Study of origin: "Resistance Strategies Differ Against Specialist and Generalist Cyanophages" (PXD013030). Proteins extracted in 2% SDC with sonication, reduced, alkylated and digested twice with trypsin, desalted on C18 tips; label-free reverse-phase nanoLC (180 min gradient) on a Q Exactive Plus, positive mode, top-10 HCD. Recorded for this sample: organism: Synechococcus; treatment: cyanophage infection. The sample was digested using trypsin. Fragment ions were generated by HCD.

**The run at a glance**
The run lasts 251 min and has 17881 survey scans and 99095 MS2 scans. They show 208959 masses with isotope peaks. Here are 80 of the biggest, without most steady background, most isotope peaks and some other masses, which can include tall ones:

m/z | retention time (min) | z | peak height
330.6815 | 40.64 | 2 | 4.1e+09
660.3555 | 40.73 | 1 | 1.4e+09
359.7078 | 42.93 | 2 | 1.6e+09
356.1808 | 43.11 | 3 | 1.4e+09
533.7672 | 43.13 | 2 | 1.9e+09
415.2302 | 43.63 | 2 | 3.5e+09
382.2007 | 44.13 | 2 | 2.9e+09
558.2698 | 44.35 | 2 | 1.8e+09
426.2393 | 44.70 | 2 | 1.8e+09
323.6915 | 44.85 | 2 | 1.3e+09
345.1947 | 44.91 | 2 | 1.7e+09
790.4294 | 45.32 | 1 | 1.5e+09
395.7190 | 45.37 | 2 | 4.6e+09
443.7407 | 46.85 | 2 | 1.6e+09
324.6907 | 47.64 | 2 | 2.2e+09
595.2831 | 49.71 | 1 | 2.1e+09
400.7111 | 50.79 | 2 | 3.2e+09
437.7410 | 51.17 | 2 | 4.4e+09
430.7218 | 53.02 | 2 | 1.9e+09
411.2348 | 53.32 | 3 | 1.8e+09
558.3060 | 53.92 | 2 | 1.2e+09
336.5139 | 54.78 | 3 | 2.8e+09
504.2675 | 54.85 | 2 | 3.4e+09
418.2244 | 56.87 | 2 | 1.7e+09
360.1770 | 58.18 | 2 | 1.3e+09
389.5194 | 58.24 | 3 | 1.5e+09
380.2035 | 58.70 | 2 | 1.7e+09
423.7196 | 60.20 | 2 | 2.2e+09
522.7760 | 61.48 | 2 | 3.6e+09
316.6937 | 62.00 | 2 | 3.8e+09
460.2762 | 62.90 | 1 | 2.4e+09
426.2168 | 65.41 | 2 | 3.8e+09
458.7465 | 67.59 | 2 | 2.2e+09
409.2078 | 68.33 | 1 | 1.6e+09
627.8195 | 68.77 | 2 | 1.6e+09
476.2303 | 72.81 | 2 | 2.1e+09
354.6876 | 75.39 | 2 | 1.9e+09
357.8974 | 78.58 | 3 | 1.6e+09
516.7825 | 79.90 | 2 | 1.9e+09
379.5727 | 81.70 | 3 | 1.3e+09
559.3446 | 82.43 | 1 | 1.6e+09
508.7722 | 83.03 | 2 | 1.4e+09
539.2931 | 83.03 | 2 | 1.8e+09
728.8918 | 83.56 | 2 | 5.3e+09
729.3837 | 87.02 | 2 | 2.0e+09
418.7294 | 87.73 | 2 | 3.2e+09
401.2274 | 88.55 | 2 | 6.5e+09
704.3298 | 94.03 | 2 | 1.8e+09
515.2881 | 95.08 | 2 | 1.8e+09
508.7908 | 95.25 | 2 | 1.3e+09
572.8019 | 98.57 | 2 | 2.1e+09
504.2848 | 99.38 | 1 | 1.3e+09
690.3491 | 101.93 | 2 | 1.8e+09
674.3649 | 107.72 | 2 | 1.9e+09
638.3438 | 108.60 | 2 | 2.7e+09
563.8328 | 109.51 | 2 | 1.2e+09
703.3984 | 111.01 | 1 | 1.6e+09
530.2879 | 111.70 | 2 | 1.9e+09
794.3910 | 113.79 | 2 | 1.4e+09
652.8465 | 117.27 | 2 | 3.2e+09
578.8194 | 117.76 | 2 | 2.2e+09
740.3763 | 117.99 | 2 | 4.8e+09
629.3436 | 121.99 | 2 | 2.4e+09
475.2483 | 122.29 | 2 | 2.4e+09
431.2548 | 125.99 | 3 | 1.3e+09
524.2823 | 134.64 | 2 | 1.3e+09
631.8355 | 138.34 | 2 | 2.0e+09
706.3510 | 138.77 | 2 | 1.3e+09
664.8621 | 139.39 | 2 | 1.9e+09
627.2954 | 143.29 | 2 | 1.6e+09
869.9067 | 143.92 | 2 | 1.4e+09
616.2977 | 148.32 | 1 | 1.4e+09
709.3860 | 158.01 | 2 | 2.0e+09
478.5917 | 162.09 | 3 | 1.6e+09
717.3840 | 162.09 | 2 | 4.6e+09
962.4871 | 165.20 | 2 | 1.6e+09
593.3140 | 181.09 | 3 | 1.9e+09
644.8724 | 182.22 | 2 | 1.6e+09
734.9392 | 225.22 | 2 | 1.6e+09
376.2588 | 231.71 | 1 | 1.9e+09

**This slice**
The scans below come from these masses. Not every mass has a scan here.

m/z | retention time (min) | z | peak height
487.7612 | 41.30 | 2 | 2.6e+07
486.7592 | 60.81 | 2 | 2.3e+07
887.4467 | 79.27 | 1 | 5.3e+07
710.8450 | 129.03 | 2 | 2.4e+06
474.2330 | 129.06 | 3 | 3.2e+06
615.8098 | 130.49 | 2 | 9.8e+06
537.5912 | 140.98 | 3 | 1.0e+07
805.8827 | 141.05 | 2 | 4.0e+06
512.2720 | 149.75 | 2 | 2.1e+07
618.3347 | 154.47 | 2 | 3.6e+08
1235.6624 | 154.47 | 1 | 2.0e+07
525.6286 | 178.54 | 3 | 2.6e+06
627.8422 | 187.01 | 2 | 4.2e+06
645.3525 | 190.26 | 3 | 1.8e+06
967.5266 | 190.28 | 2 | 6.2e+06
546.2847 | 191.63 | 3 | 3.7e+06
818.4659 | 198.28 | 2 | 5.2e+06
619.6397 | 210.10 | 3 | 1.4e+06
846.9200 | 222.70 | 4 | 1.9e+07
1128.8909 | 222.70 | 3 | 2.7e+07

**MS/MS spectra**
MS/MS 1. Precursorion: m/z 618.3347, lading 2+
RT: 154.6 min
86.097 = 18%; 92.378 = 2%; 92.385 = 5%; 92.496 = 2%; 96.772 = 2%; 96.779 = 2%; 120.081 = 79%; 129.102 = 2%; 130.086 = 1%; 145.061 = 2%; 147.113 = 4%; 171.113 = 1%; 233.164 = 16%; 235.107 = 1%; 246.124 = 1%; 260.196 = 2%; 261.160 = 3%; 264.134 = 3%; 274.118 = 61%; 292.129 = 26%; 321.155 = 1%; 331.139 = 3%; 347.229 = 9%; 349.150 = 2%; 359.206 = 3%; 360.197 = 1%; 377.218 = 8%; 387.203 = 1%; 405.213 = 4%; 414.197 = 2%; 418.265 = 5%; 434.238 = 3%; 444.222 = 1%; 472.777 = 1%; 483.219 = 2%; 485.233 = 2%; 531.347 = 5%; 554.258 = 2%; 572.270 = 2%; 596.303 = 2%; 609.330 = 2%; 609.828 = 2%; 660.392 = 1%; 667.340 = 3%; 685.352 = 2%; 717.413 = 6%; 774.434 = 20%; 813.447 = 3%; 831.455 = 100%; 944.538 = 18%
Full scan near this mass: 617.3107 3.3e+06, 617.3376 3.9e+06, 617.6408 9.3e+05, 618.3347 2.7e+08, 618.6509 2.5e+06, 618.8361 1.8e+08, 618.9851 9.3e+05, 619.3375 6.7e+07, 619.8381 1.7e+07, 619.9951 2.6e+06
Leading candidate: GSFIGGGELASLK, firm
Peak assignments: 86.097 [Imm-L/I] | 120.081 [Imm-F] | 129.102 [y1-H2O] | 130.086 [y1-NH3] | 145.061 [b2] | 147.113 [y1] | 171.113 [internal IG] | 233.164 [internal FI-CO] | 235.107 [internal SF] | 260.196 [y2] | 261.160 [internal FI] | 264.134 [a3] | 274.118 [b3-H2O] | 292.129 [b3] | 347.229 [y3] | 359.206 [y7++] | 377.218 [a4] | 387.203 [b4-H2O] | 405.213 [b4] | 418.265 [y4] | 444.222 [b5-H2O] | 472.777 [y10++] | 531.347 [y5] | 609.330 [precursor-H2O++] | 609.828 [precursor-H2O++ M+1] | 660.392 [y6] | 717.413 [y7] | 774.434 [y8] | 813.447 [y9-H2O] | 831.455 [y9] | 944.538 [y10]

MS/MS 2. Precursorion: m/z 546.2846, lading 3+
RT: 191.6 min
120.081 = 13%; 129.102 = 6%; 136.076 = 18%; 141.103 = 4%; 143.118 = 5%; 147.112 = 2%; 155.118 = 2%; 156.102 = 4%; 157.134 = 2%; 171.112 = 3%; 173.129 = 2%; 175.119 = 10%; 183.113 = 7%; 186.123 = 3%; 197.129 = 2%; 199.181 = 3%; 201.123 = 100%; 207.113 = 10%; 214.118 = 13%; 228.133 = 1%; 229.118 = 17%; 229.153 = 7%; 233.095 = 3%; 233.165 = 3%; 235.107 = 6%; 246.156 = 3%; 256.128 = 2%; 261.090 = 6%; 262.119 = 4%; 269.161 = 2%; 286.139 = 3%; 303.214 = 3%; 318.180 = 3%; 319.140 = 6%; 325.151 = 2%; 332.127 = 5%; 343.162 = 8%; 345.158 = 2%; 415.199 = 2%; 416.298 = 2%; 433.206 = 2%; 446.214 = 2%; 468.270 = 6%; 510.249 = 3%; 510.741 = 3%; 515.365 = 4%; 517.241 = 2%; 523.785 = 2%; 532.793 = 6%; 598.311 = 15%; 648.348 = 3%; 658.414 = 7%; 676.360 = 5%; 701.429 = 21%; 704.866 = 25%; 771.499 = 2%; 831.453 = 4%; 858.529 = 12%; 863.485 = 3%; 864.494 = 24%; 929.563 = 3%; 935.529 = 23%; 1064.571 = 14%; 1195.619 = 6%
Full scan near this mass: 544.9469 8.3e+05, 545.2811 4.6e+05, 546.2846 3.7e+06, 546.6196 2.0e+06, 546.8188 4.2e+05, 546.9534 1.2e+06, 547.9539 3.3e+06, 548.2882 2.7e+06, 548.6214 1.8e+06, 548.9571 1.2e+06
Leading candidate: DLGGVMEAYGEVLKR, firm
Peak assignments: 136.076 [Imm-Y] | 143.118 [internal LG-CO] | 171.112 [internal LG] | 175.119 [y1] | 201.123 [a2] | 207.113 [internal AY-CO] | 214.118 [internal GGV] | 228.133 [internal LGG] | 229.118 [b2] | 233.095 [internal ME-CO] | 235.107 [internal AY] | 261.090 [internal ME] | 286.139 [b3] | 303.214 [y2] | 325.151 [b4-H2O] | 332.127 [internal MEA] | 343.162 [b4] | 345.158 [internal GGVM] | 416.298 [y3] | 468.270 [y8++] | 515.365 [y4] | 523.785 [y9-H2O++] | 532.793 [y9++] | 598.311 [y10++] | 676.360 [y12++] | 701.429 [y6] | 704.866 [y13++] | 864.494 [y7] | 935.529 [y8] | 1064.571 [y9] | 1195.619 [y10]

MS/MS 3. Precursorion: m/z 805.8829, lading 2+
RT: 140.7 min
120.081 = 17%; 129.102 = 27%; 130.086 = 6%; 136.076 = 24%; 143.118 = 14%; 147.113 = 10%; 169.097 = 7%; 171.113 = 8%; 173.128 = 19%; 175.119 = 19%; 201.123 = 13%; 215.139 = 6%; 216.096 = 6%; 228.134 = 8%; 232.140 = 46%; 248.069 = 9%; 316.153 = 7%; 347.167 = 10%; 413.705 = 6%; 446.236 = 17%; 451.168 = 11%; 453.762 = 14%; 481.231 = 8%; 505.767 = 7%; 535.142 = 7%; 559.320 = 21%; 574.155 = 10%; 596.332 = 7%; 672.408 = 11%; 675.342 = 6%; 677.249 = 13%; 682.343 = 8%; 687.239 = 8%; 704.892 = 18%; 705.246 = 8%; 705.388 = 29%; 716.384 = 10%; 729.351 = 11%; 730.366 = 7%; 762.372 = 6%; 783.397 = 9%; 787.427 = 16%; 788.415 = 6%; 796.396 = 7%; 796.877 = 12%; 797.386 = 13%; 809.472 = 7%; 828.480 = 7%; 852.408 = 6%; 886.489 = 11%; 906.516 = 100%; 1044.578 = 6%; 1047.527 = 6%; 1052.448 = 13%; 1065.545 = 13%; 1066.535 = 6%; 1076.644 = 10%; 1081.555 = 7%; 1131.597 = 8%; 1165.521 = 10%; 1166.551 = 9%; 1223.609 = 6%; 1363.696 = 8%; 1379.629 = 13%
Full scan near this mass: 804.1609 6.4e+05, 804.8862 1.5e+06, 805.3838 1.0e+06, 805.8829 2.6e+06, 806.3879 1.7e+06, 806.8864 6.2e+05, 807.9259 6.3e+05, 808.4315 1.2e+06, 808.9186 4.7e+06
Leading candidate: SC[Carbamidomethyl]GDDGLPHLIVDGR, firm
Peak assignments: 143.118 [internal GL-CO] | 171.113 [internal GL] | 175.119 [y1] | 232.140 [y2] | 248.069 [b2] | 347.167 [y3] | 446.236 [y4] | 453.762 [y8++] | 535.142 [b5] | 559.320 [y5] | 574.155 [b6-H2O] | 596.332 [y11++] | 672.408 [y6] | 682.343 [y13++] | 687.239 [b7-H2O] | 705.246 [b7] | 762.372 [y14++] | 796.877 [precursor-H2O++] | 809.472 [y7] | 906.516 [y8] | 1052.448 [b10] | 1165.521 [b11] | 1363.696 [y13] | 1379.629 [b13]

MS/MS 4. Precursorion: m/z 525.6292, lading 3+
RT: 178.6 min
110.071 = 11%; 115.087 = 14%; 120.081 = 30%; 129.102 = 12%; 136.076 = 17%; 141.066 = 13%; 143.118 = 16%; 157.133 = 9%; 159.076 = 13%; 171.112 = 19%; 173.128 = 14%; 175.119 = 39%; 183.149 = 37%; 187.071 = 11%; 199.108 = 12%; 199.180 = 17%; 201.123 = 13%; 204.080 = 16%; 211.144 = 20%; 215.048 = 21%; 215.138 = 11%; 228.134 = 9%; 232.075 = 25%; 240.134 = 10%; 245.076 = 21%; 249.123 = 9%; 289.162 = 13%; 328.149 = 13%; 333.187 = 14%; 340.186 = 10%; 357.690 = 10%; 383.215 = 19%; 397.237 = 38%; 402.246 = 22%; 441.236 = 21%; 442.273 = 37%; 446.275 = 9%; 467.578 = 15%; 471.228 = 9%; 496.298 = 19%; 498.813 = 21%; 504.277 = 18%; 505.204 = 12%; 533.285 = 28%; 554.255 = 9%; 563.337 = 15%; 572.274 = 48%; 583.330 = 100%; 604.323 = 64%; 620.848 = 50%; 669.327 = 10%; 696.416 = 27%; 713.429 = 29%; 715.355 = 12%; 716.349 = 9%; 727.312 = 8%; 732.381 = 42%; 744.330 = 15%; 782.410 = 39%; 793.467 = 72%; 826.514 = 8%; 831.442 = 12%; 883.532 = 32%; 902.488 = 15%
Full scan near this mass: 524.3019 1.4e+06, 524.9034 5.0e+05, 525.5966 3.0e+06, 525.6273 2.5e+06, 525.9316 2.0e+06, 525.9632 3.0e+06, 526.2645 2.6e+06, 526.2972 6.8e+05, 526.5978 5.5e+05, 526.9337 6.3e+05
Leading candidate: TPELMPLPISLAHR, firm
Peak assignments: 110.071 [Imm-H] | 171.112 [a2] | 175.119 [y1] | 199.108 [b2] | 328.149 [b3] | 340.186 [internal PEL] | 383.215 [y3] | 397.237 [y7++] | 441.236 [b4] | 471.228 [internal PELM] | 496.298 [y4] | 572.274 [b5] | 583.330 [y5] | 669.327 [b6] | 696.416 [y6] | 782.410 [b7] | 793.467 [y7]

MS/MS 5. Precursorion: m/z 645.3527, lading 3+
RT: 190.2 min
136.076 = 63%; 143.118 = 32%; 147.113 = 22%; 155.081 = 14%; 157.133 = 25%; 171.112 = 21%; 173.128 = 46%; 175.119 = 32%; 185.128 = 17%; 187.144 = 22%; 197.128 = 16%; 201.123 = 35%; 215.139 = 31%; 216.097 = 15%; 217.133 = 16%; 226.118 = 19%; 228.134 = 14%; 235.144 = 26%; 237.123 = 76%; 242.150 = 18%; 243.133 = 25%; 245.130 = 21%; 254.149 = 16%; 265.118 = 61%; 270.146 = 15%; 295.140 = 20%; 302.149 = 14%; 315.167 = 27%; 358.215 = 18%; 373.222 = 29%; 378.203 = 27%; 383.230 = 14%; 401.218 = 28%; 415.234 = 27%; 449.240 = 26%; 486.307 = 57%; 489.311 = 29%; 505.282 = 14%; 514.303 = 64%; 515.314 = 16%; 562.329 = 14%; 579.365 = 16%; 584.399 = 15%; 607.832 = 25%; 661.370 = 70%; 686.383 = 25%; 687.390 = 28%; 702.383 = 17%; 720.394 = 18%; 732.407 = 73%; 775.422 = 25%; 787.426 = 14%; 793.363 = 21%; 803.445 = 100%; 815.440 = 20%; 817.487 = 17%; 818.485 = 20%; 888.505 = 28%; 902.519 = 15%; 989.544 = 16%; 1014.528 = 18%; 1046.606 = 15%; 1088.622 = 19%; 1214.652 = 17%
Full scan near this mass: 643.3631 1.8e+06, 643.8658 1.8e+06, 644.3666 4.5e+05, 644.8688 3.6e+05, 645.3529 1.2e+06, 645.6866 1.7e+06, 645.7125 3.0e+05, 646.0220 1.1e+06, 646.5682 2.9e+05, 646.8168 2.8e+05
Leading candidate: TYLALGTPGASVAAGVNLMK, firm
Peak assignments: 136.076 [Imm-Y] | 147.113 [y1] | 216.097 [internal GAS] | 226.118 [internal PGA] | 228.134 [internal AGV] | 237.123 [a2] | 242.150 [internal ALG] | 265.118 [b2] | 315.167 [internal GASV] | 378.203 [b3] | 449.240 [b4] | 505.282 [y4] | 562.329 [b5] | 607.832 [y13++] | 661.370 [y6] | 702.383 [b7-H2O] | 720.394 [b7] | 732.407 [y7] | 803.445 [y8] | 902.519 [y9] | 989.544 [y10] | 1014.528 [b11-H2O] | 1214.652 [y13]

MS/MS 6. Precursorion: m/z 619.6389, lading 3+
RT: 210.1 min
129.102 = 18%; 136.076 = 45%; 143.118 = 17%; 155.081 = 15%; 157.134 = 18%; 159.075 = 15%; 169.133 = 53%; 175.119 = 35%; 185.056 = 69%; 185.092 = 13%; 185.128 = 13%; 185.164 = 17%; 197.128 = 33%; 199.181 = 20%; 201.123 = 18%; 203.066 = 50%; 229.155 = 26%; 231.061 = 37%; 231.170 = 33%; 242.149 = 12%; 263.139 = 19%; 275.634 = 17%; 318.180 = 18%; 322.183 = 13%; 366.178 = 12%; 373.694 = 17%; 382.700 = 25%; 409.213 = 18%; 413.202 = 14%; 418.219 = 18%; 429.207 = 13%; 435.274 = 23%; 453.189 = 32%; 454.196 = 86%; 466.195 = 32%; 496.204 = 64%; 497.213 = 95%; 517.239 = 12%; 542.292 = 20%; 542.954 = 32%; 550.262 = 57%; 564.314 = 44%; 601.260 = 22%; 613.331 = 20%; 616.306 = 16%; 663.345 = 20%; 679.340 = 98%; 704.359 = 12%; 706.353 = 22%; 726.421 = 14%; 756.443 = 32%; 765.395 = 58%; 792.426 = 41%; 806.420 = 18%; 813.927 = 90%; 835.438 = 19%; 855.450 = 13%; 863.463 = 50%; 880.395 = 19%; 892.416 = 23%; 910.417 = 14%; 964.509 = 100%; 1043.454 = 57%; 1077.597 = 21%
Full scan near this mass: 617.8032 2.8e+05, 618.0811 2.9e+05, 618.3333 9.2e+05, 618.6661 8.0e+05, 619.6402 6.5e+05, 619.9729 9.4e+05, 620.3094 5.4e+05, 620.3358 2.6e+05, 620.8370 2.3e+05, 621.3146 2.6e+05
Leading candidate: DDPSLDHITAIDELFR, firm
Peak assignments: 175.119 [y1] | 203.066 [a2] | 231.061 [b2] | 322.183 [y2] | 366.178 [internal LDH] | 413.202 [internal DPSL] | 435.274 [y3] | 542.954 [y14+++] | 550.262 [internal PSLDH] | 564.314 [y4] | 663.345 [internal PSLDHI] | 679.340 [y5] | 765.395 [y13++] | 792.426 [y6] | 813.927 [y14++] | 863.463 [y7] | 964.509 [y8] | 1077.597 [y9]

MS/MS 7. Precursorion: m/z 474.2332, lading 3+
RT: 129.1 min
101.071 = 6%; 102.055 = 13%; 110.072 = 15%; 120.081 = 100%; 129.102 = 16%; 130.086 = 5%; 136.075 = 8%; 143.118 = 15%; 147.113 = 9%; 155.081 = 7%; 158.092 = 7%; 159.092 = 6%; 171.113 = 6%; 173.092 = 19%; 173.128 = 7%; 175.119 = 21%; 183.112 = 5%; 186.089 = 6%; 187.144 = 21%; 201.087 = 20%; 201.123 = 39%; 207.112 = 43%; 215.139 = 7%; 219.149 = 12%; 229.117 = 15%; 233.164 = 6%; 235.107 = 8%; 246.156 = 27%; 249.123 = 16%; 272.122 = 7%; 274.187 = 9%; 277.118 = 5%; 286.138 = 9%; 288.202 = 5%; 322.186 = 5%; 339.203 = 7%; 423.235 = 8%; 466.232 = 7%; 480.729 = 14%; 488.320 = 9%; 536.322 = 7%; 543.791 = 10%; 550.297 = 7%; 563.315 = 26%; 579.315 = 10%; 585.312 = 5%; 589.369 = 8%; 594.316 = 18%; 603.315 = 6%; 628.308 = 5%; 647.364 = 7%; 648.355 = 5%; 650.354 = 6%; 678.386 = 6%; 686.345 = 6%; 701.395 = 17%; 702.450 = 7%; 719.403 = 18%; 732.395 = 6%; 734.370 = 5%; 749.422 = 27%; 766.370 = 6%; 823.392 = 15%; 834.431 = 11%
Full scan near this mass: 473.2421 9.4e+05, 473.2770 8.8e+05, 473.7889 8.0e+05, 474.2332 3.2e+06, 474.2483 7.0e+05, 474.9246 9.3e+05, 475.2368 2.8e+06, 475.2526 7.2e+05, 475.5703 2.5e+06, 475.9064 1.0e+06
Leading candidate: FEALHGYELDAR, firm
Peak assignments: 102.055 [Imm-E] | 110.072 [Imm-H] | 120.081 [Imm-F] | 136.075 [Imm-Y] | 158.092 [y1-NH3] | 175.119 [y1] | 246.156 [y2] | 249.123 [a2] | 277.118 [b2] | 322.186 [internal ALH] | 480.729 [y8++] | 628.308 [y11-H2O++] | 766.370 [y6] | 823.392 [y7]

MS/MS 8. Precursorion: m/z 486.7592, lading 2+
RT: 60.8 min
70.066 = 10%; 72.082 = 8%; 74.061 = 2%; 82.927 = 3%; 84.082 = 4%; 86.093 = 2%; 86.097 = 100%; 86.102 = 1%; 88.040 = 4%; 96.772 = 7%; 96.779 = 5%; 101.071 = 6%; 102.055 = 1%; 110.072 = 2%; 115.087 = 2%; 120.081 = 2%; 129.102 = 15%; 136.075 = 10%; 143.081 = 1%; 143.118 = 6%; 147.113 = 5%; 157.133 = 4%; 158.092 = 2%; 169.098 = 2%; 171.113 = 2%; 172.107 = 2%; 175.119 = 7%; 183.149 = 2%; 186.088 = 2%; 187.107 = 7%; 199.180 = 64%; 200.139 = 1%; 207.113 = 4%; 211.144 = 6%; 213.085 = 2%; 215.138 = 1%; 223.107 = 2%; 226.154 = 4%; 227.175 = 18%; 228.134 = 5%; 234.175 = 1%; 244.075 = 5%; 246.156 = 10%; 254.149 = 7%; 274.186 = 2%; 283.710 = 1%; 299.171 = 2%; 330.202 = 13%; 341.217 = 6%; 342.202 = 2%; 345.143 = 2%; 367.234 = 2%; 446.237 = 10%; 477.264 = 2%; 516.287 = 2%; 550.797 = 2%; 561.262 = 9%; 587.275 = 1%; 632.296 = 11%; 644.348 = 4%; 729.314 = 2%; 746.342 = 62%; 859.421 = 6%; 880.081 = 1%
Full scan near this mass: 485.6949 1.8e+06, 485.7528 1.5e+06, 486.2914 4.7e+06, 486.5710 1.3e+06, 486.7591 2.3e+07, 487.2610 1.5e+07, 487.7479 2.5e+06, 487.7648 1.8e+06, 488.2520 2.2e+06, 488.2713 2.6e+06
Leading candidate: IINADAEAR, firm
Peak assignments: 86.097 [Imm-L/I] | 88.040 [Imm-D] | 102.055 [Imm-E] | 158.092 [y1-NH3] | 175.119 [y1] | 186.088 [internal NA] | 199.180 [a2] | 200.139 [internal IN-CO] | 227.175 [b2] | 228.134 [internal IN] | 246.156 [y2] | 299.171 [internal INA] | 341.217 [b3] | 446.237 [y4] | 561.262 [y5] | 632.296 [y6] | 729.314 [y7-NH3] | 746.342 [y7] | 859.421 [y8]

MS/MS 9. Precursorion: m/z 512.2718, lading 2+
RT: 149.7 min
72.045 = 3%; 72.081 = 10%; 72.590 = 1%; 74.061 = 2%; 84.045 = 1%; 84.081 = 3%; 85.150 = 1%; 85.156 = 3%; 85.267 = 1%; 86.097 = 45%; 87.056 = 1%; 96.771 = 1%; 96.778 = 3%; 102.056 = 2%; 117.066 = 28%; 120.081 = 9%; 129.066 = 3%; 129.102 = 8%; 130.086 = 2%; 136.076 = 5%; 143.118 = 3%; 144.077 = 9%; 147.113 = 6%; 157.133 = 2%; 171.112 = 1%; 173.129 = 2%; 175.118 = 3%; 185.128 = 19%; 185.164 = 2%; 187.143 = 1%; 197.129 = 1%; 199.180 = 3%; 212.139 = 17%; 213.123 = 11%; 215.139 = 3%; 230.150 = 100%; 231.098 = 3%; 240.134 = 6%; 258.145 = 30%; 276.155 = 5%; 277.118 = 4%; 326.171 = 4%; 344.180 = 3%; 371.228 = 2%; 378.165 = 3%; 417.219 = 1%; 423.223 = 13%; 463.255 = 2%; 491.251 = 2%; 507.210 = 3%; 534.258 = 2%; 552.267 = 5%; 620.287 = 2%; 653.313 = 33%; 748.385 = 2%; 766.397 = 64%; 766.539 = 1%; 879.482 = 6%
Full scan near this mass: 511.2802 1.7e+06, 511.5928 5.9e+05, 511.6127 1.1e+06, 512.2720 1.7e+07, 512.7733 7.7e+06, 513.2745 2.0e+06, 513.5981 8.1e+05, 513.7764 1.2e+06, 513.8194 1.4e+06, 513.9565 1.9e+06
Leading candidate: [Carbamidomethyl]-SLITEFEK, good
Peak assignments: 74.061 [Imm-T] | 84.045 [Imm-E-H2O] | 84.081 [Imm-K-NH3] | 86.097 [Imm-L/I] | 102.056 [Imm-E] | 117.066 [a1] | 120.081 [Imm-F] | 129.102 [y1-H2O] | 130.086 [y1-NH3] | 147.113 [y1] | 187.143 [internal IT-CO] | 197.129 [internal IT-H2O] | 215.139 [internal IT] | 230.150 [a2] | 231.098 [internal TE] | 240.134 [b2-H2O] | 258.145 [b2] | 276.155 [y2] | 277.118 [internal EF] | 326.171 [internal ITE-H2O] | 344.180 [internal ITE] | 371.228 [b3] | 378.165 [internal TEF] | 423.223 [y3] | 491.251 [internal ITEF] | 507.210 [internal TEFE] | 534.258 [y4-H2O] | 552.267 [y4] | 653.313 [y5] | 748.385 [b6] | 766.397 [y6] | 879.482 [y7]

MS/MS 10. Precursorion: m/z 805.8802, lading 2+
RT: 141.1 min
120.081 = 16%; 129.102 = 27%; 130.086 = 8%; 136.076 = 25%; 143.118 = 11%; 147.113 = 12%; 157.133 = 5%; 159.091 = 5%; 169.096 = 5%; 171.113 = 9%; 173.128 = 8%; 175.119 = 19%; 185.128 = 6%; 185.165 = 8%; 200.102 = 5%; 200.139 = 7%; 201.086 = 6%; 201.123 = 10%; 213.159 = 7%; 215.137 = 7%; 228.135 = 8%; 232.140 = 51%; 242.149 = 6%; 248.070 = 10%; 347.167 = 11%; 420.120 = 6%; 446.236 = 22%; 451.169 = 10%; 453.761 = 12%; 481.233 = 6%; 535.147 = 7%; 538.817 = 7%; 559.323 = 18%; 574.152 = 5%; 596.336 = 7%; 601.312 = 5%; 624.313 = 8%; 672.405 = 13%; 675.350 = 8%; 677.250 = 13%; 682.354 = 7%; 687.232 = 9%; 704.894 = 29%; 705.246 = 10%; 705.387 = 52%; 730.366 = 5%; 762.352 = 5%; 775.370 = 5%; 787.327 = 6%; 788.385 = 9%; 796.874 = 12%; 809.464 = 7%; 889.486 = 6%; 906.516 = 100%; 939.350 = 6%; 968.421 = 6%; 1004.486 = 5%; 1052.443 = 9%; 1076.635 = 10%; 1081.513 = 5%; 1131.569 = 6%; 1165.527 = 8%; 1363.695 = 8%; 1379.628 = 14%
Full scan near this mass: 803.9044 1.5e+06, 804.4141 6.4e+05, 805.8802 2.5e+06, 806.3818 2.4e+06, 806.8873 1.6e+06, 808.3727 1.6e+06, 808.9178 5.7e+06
The same precursor as scan 3 and at about the same time. Shared peaks include scan 3's y5, y6, y7, y8, y8++, y11++, y13 and y13++.
Leading candidate: SC[Carbamidomethyl]GDDGLPHLIVDGR, firm
Peak assignments: 143.118 [internal GL-CO] | 171.113 [internal GL] | 175.119 [y1] | 185.165 [internal IV-CO] | 213.159 [internal IV] | 232.140 [y2] | 248.070 [b2] | 347.167 [y3] | 420.120 [b4] | 446.236 [y4] | 453.761 [y8++] | 535.147 [b5] | 538.817 [y10++] | 559.323 [y5] | 574.152 [b6-H2O] | 596.336 [y11++] | 672.405 [y6] | 682.354 [y13++] | 687.232 [b7-H2O] | 705.246 [b7] | 796.874 [precursor-H2O++] | 809.464 [y7] | 889.486 [y8-NH3] | 906.516 [y8] | 939.350 [b9] | 1052.443 [b10] | 1076.635 [y10] | 1165.527 [b11] | 1363.695 [y13] | 1379.628 [b13]

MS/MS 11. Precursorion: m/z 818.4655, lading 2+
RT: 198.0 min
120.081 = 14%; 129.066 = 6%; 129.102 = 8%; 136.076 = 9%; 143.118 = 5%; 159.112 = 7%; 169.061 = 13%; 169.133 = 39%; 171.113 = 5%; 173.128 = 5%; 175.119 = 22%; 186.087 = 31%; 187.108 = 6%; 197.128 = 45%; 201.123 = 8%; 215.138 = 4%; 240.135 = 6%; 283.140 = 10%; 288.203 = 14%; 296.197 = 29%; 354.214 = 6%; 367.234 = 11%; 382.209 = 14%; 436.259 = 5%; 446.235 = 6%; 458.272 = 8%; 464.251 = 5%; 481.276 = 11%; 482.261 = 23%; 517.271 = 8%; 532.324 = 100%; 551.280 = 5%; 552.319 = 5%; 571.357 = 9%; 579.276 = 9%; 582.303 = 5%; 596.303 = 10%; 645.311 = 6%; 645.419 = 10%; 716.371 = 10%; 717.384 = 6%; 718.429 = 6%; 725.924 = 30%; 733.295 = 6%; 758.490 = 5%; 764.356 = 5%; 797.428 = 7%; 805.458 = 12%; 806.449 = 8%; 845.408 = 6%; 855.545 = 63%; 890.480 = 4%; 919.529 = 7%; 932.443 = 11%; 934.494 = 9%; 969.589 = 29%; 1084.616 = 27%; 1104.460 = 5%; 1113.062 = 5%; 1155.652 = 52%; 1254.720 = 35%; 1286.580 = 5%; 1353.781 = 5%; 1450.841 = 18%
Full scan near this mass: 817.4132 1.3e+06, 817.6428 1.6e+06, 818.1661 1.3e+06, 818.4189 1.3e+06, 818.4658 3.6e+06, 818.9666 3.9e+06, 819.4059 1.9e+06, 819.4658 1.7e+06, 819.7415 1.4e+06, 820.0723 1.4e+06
Leading candidate: GQPVVADNPIIPFIR, firm
Peak assignments: 120.081 [Imm-F] | 143.118 [internal VA-CO] | 169.061 [b2-NH3] | 169.133 [internal PV-CO] | 171.113 [internal VA] | 175.119 [y1] | 186.087 [b2] | 197.128 [internal PV] | 283.140 [b3] | 288.203 [y2] | 296.197 [internal PVV] | 354.214 [a4] | 367.234 [internal PVVA] | 382.209 [b4] | 464.251 [b5-NH3] | 481.276 [b5] | 482.261 [internal PVVAD] | 532.324 [y4] | 552.319 [b6] | 596.303 [internal PVVADN] | 725.924 [y13++] | 758.490 [y6] | 764.356 [b8-NH3] | 855.545 [y7] | 969.589 [y8] | 1084.616 [y9] | 1155.652 [y10] | 1254.720 [y11] | 1353.781 [y12] | 1450.841 [y13]

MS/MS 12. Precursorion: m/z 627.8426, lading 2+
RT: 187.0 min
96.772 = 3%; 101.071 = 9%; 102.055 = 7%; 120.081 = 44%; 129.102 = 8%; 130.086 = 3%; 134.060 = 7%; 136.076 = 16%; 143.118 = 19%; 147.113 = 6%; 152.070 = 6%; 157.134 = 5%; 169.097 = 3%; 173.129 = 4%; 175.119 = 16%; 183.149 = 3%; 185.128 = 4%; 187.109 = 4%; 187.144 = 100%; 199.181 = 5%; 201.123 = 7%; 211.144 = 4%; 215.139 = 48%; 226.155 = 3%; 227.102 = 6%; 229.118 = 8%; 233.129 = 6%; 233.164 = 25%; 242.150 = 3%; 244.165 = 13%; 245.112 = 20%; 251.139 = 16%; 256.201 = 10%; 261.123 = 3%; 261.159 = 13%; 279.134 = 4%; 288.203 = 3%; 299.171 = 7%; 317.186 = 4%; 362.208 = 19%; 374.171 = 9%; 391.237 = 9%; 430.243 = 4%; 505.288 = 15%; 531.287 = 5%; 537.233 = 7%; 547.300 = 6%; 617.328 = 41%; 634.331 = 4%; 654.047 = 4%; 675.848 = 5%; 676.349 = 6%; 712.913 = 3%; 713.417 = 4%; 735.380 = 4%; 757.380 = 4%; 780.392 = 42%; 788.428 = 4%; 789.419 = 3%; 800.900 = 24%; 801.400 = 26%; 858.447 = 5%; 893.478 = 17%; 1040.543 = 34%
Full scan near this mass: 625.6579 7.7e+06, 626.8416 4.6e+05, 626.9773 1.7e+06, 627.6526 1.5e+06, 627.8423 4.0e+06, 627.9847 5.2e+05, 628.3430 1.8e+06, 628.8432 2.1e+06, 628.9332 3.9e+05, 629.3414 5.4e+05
Leading candidate: TLFIYPEFPK, firm
Peak assignments: 102.055 [Imm-E] | 120.081 [Imm-F] | 129.102 [y1-H2O] | 130.086 [y1-NH3] | 136.076 [Imm-Y] | 147.113 [y1] | 187.144 [a2] | 215.139 [b2] | 226.155 [y2-H2O] | 227.102 [internal PE] | 233.129 [internal YP-CO] | 233.164 [internal LF-CO] | 244.165 [y2] | 261.123 [internal YP] | 261.159 [internal LF] | 362.208 [b3] | 374.171 [internal PEF] | 391.237 [y3] | 537.233 [internal YPEF] | 617.328 [y5] | 780.392 [y6] | 893.478 [y7] | 1040.543 [y8]

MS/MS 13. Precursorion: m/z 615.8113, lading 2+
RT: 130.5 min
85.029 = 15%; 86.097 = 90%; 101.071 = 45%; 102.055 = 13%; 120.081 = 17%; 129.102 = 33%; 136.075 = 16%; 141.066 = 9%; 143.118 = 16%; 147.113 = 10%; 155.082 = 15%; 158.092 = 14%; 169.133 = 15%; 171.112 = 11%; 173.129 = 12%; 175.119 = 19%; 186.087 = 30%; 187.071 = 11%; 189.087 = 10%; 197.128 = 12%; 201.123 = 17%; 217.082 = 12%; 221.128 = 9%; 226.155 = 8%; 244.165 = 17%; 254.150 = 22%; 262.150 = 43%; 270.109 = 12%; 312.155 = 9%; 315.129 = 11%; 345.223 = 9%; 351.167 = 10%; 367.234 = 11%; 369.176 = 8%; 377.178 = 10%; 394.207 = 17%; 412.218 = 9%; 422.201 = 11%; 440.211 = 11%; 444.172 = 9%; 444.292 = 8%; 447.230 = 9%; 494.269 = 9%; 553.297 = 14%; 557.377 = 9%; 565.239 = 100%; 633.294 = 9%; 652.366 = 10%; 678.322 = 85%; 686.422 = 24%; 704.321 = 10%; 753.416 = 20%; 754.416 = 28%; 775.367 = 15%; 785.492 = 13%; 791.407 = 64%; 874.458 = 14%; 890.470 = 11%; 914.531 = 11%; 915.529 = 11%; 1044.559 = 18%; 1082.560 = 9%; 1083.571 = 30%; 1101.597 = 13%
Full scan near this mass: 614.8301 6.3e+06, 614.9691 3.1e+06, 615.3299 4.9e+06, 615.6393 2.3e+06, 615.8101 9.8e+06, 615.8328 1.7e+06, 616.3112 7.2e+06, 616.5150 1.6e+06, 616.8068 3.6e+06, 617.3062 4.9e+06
Leading candidate: ADGPVLIGMDSR, firm
Peak assignments: 86.097 [Imm-L/I] | 143.118 [internal IG-CO] | 155.082 [internal GP] | 158.092 [y1-NH3] | 169.133 [internal PV-CO] | 171.112 [internal IG] | 175.119 [y1] | 187.071 [b2] | 197.128 [internal PV] | 254.150 [internal GPV] | 262.150 [y2] | 270.109 [internal DGP] | 367.234 [internal GPVL] | 369.176 [internal DGPV] | 377.178 [y3] | 412.218 [a5] | 422.201 [b5-H2O] | 440.211 [b5] | 494.269 [y9++] | 553.297 [b6] | 565.239 [y5] | 678.322 [y6] | 791.407 [y7] | 890.470 [y8] | 1044.559 [y10]

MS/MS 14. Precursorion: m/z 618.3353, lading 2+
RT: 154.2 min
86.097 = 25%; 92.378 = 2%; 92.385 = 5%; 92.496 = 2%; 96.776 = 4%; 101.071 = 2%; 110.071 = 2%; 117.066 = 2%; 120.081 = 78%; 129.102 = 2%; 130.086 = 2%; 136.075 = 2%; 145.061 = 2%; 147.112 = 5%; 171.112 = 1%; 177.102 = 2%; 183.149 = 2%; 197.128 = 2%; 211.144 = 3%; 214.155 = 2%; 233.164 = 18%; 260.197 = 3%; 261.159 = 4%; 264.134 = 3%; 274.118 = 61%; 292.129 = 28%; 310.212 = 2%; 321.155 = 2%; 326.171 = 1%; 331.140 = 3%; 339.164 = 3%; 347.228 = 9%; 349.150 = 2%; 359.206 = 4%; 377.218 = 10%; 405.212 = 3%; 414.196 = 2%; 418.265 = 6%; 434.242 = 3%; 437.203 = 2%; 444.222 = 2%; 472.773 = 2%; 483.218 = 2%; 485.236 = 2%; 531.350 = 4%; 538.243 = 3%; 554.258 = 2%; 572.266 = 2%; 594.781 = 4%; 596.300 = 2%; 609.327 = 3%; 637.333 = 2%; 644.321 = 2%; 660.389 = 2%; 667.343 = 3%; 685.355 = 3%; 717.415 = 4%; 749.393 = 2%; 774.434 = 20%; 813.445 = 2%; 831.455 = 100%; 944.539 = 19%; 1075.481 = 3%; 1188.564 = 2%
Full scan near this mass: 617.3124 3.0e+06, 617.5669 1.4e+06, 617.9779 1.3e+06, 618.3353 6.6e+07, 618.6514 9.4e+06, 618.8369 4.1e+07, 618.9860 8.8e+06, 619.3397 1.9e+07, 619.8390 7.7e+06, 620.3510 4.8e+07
The same precursor as scan 1 and at about the same time. The peaks in common include scan 1's y5, y6, y7, y7++, y8, y9, y10 and y10++.
Leading candidate: GSFIGGGELASLK, firm
Peak assignments: 86.097 [Imm-L/I] | 117.066 [a2] | 120.081 [Imm-F] | 129.102 [y1-H2O] | 130.086 [y1-NH3] | 145.061 [b2] | 147.112 [y1] | 171.112 [internal IG] | 233.164 [internal FI-CO] | 260.197 [y2] | 261.159 [internal FI] | 264.134 [a3] | 274.118 [b3-H2O] | 292.129 [b3] | 347.228 [y3] | 359.206 [y7++] | 377.218 [a4] | 405.212 [b4] | 418.265 [y4] | 444.222 [b5-H2O] | 472.773 [y10++] | 531.350 [y5] | 609.327 [precursor-H2O++] | 660.389 [y6] | 717.415 [y7] | 774.434 [y8] | 813.445 [y9-H2O] | 831.455 [y9] | 944.539 [y10]

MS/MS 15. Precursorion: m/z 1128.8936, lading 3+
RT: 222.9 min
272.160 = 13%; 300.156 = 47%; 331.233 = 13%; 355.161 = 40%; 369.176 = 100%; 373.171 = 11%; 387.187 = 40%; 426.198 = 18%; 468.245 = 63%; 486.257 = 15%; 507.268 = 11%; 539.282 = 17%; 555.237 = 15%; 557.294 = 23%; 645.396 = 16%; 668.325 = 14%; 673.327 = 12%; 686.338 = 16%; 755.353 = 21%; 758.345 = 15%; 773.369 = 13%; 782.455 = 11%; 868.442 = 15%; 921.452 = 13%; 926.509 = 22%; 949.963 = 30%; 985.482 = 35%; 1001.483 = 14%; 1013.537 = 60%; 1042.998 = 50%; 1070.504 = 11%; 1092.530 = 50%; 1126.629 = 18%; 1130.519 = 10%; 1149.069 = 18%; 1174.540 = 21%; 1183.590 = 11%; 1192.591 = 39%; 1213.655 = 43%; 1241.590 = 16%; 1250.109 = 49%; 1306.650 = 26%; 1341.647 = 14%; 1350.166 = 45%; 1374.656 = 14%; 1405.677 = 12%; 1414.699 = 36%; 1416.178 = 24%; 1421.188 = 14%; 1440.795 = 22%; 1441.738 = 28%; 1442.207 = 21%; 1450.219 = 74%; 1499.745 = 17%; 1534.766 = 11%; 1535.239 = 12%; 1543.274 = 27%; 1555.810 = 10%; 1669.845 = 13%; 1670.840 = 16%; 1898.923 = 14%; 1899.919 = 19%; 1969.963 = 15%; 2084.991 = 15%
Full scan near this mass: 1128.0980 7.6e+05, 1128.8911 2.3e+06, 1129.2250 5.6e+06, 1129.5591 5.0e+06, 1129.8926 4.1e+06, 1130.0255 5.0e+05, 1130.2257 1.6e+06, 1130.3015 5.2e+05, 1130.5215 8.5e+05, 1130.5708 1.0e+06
Leading candidate: DAISVAESLDSLVDAGGDNDNLSISGSHSNLIAK, good
Peak assignments: 272.160 [a3] | 300.156 [b3] | 331.233 [y3] | 369.176 [b4-H2O] | 387.187 [b4] | 468.245 [b5-H2O] | 486.257 [b5] | 507.268 [y10++] | 539.282 [b6-H2O] | 557.294 [b6] | 645.396 [y6] | 668.325 [b7-H2O] | 686.338 [b7] | 755.353 [b8-H2O] | 773.369 [b8] | 782.455 [y7] | 868.442 [b9-H2O] | 921.452 [y18++] | 926.509 [y9] | 949.963 [y19++] | 985.482 [y20++] | 1001.483 [b10] | 1013.537 [y10] | 1042.998 [y21++] | 1070.504 [b11-H2O] | 1092.530 [y22++] | 1126.629 [y11] | 1149.069 [y23++] | 1183.590 [b12-H2O] | 1192.591 [y24++] | 1213.655 [y12] | 1241.590 [y25-NH3++] | 1250.109 [y25++] | 1306.650 [y26++] | 1341.647 [y27-NH3++] | 1350.166 [y27++] | 1405.677 [y28-H2O++] | 1414.699 [y28++] | 1440.795 [y14] | 1450.219 [y29++] | 1499.745 [y30++] | 1543.274 [y31++] | 1555.810 [y15] | 1669.845 [y16] | 1670.840 [y16 M+1] | 1898.923 [y19] | 1899.919 [y19 M+1] | 1969.963 [y20] | 2084.991 [y21]

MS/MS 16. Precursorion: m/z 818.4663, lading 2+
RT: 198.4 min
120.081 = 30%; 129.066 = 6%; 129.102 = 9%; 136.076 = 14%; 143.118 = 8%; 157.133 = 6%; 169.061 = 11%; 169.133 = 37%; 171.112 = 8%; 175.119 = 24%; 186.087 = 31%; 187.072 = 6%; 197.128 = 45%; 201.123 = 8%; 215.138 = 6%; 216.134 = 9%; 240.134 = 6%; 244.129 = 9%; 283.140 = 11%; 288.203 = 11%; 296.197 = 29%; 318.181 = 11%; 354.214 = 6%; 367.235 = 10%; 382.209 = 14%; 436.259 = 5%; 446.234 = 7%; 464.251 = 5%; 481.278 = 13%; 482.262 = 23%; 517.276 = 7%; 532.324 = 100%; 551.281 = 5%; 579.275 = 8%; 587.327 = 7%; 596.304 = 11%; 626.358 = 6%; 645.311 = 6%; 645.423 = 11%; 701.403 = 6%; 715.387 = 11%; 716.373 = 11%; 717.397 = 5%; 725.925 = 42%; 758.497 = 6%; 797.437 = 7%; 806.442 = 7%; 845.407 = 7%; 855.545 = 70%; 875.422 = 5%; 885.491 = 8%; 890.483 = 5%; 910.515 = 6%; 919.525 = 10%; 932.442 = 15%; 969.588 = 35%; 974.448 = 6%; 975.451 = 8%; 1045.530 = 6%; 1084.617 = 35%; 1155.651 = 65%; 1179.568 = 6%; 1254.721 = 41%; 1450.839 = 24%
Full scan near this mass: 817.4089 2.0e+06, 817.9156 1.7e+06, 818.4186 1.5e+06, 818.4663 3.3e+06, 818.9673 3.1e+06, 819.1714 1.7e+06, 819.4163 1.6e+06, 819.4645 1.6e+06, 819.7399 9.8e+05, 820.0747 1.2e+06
The same precursor as scan 11 and at about the same time. Recurring here: scan 11's y6, y7, y8, y9, y10, y11, y13 and y13++.
Leading candidate: GQPVVADNPIIPFIR, firm
Peak assignments: 120.081 [Imm-F] | 143.118 [internal VA-CO] | 169.061 [b2-NH3] | 169.133 [internal PV-CO] | 171.112 [internal VA] | 175.119 [y1] | 186.087 [b2] | 187.072 [internal AD] | 197.128 [internal PV] | 283.140 [b3] | 288.203 [y2] | 296.197 [internal PVV] | 354.214 [a4] | 367.235 [internal PVVA] | 382.209 [b4] | 464.251 [b5-NH3] | 481.278 [b5] | 482.262 [internal PVVAD] | 532.324 [y4] | 596.304 [internal PVVADN] | 725.925 [y13++] | 758.497 [y6] | 855.545 [y7] | 969.588 [y8] | 1084.617 [y9] | 1155.651 [y10] | 1254.721 [y11] | 1450.839 [y13]

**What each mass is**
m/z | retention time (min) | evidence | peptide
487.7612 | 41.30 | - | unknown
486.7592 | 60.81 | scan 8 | IINADAEAR
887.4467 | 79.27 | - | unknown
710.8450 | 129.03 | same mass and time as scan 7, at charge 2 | FEALHGYELDAR
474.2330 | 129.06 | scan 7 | FEALHGYELDAR
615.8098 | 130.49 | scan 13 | ADGPVLIGMDSR
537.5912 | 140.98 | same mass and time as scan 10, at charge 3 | SC[Carbamidomethyl]GDDGLPHLIVDGR
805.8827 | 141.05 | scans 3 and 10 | SC[Carbamidomethyl]GDDGLPHLIVDGR
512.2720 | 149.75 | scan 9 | [Carbamidomethyl]-SLITEFEK
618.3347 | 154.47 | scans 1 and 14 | GSFIGGGELASLK
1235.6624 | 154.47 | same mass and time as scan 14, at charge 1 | GSFIGGGELASLK
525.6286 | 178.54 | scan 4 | TPELMPLPISLAHR
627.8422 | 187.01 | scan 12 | TLFIYPEFPK
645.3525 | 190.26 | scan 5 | TYLALGTPGASVAAGVNLMK
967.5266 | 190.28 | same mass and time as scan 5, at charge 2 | TYLALGTPGASVAAGVNLMK
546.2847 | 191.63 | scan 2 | DLGGVMEAYGEVLKR
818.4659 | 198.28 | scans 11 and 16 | GQPVVADNPIIPFIR
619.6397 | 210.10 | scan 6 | DDPSLDHITAIDELFR
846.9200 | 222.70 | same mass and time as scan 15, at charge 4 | DAISVAESLDSLVDAGGDNDNLSISGSHSNLIAK
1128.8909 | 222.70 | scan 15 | DAISVAESLDSLVDAGGDNDNLSISGSHSNLIAK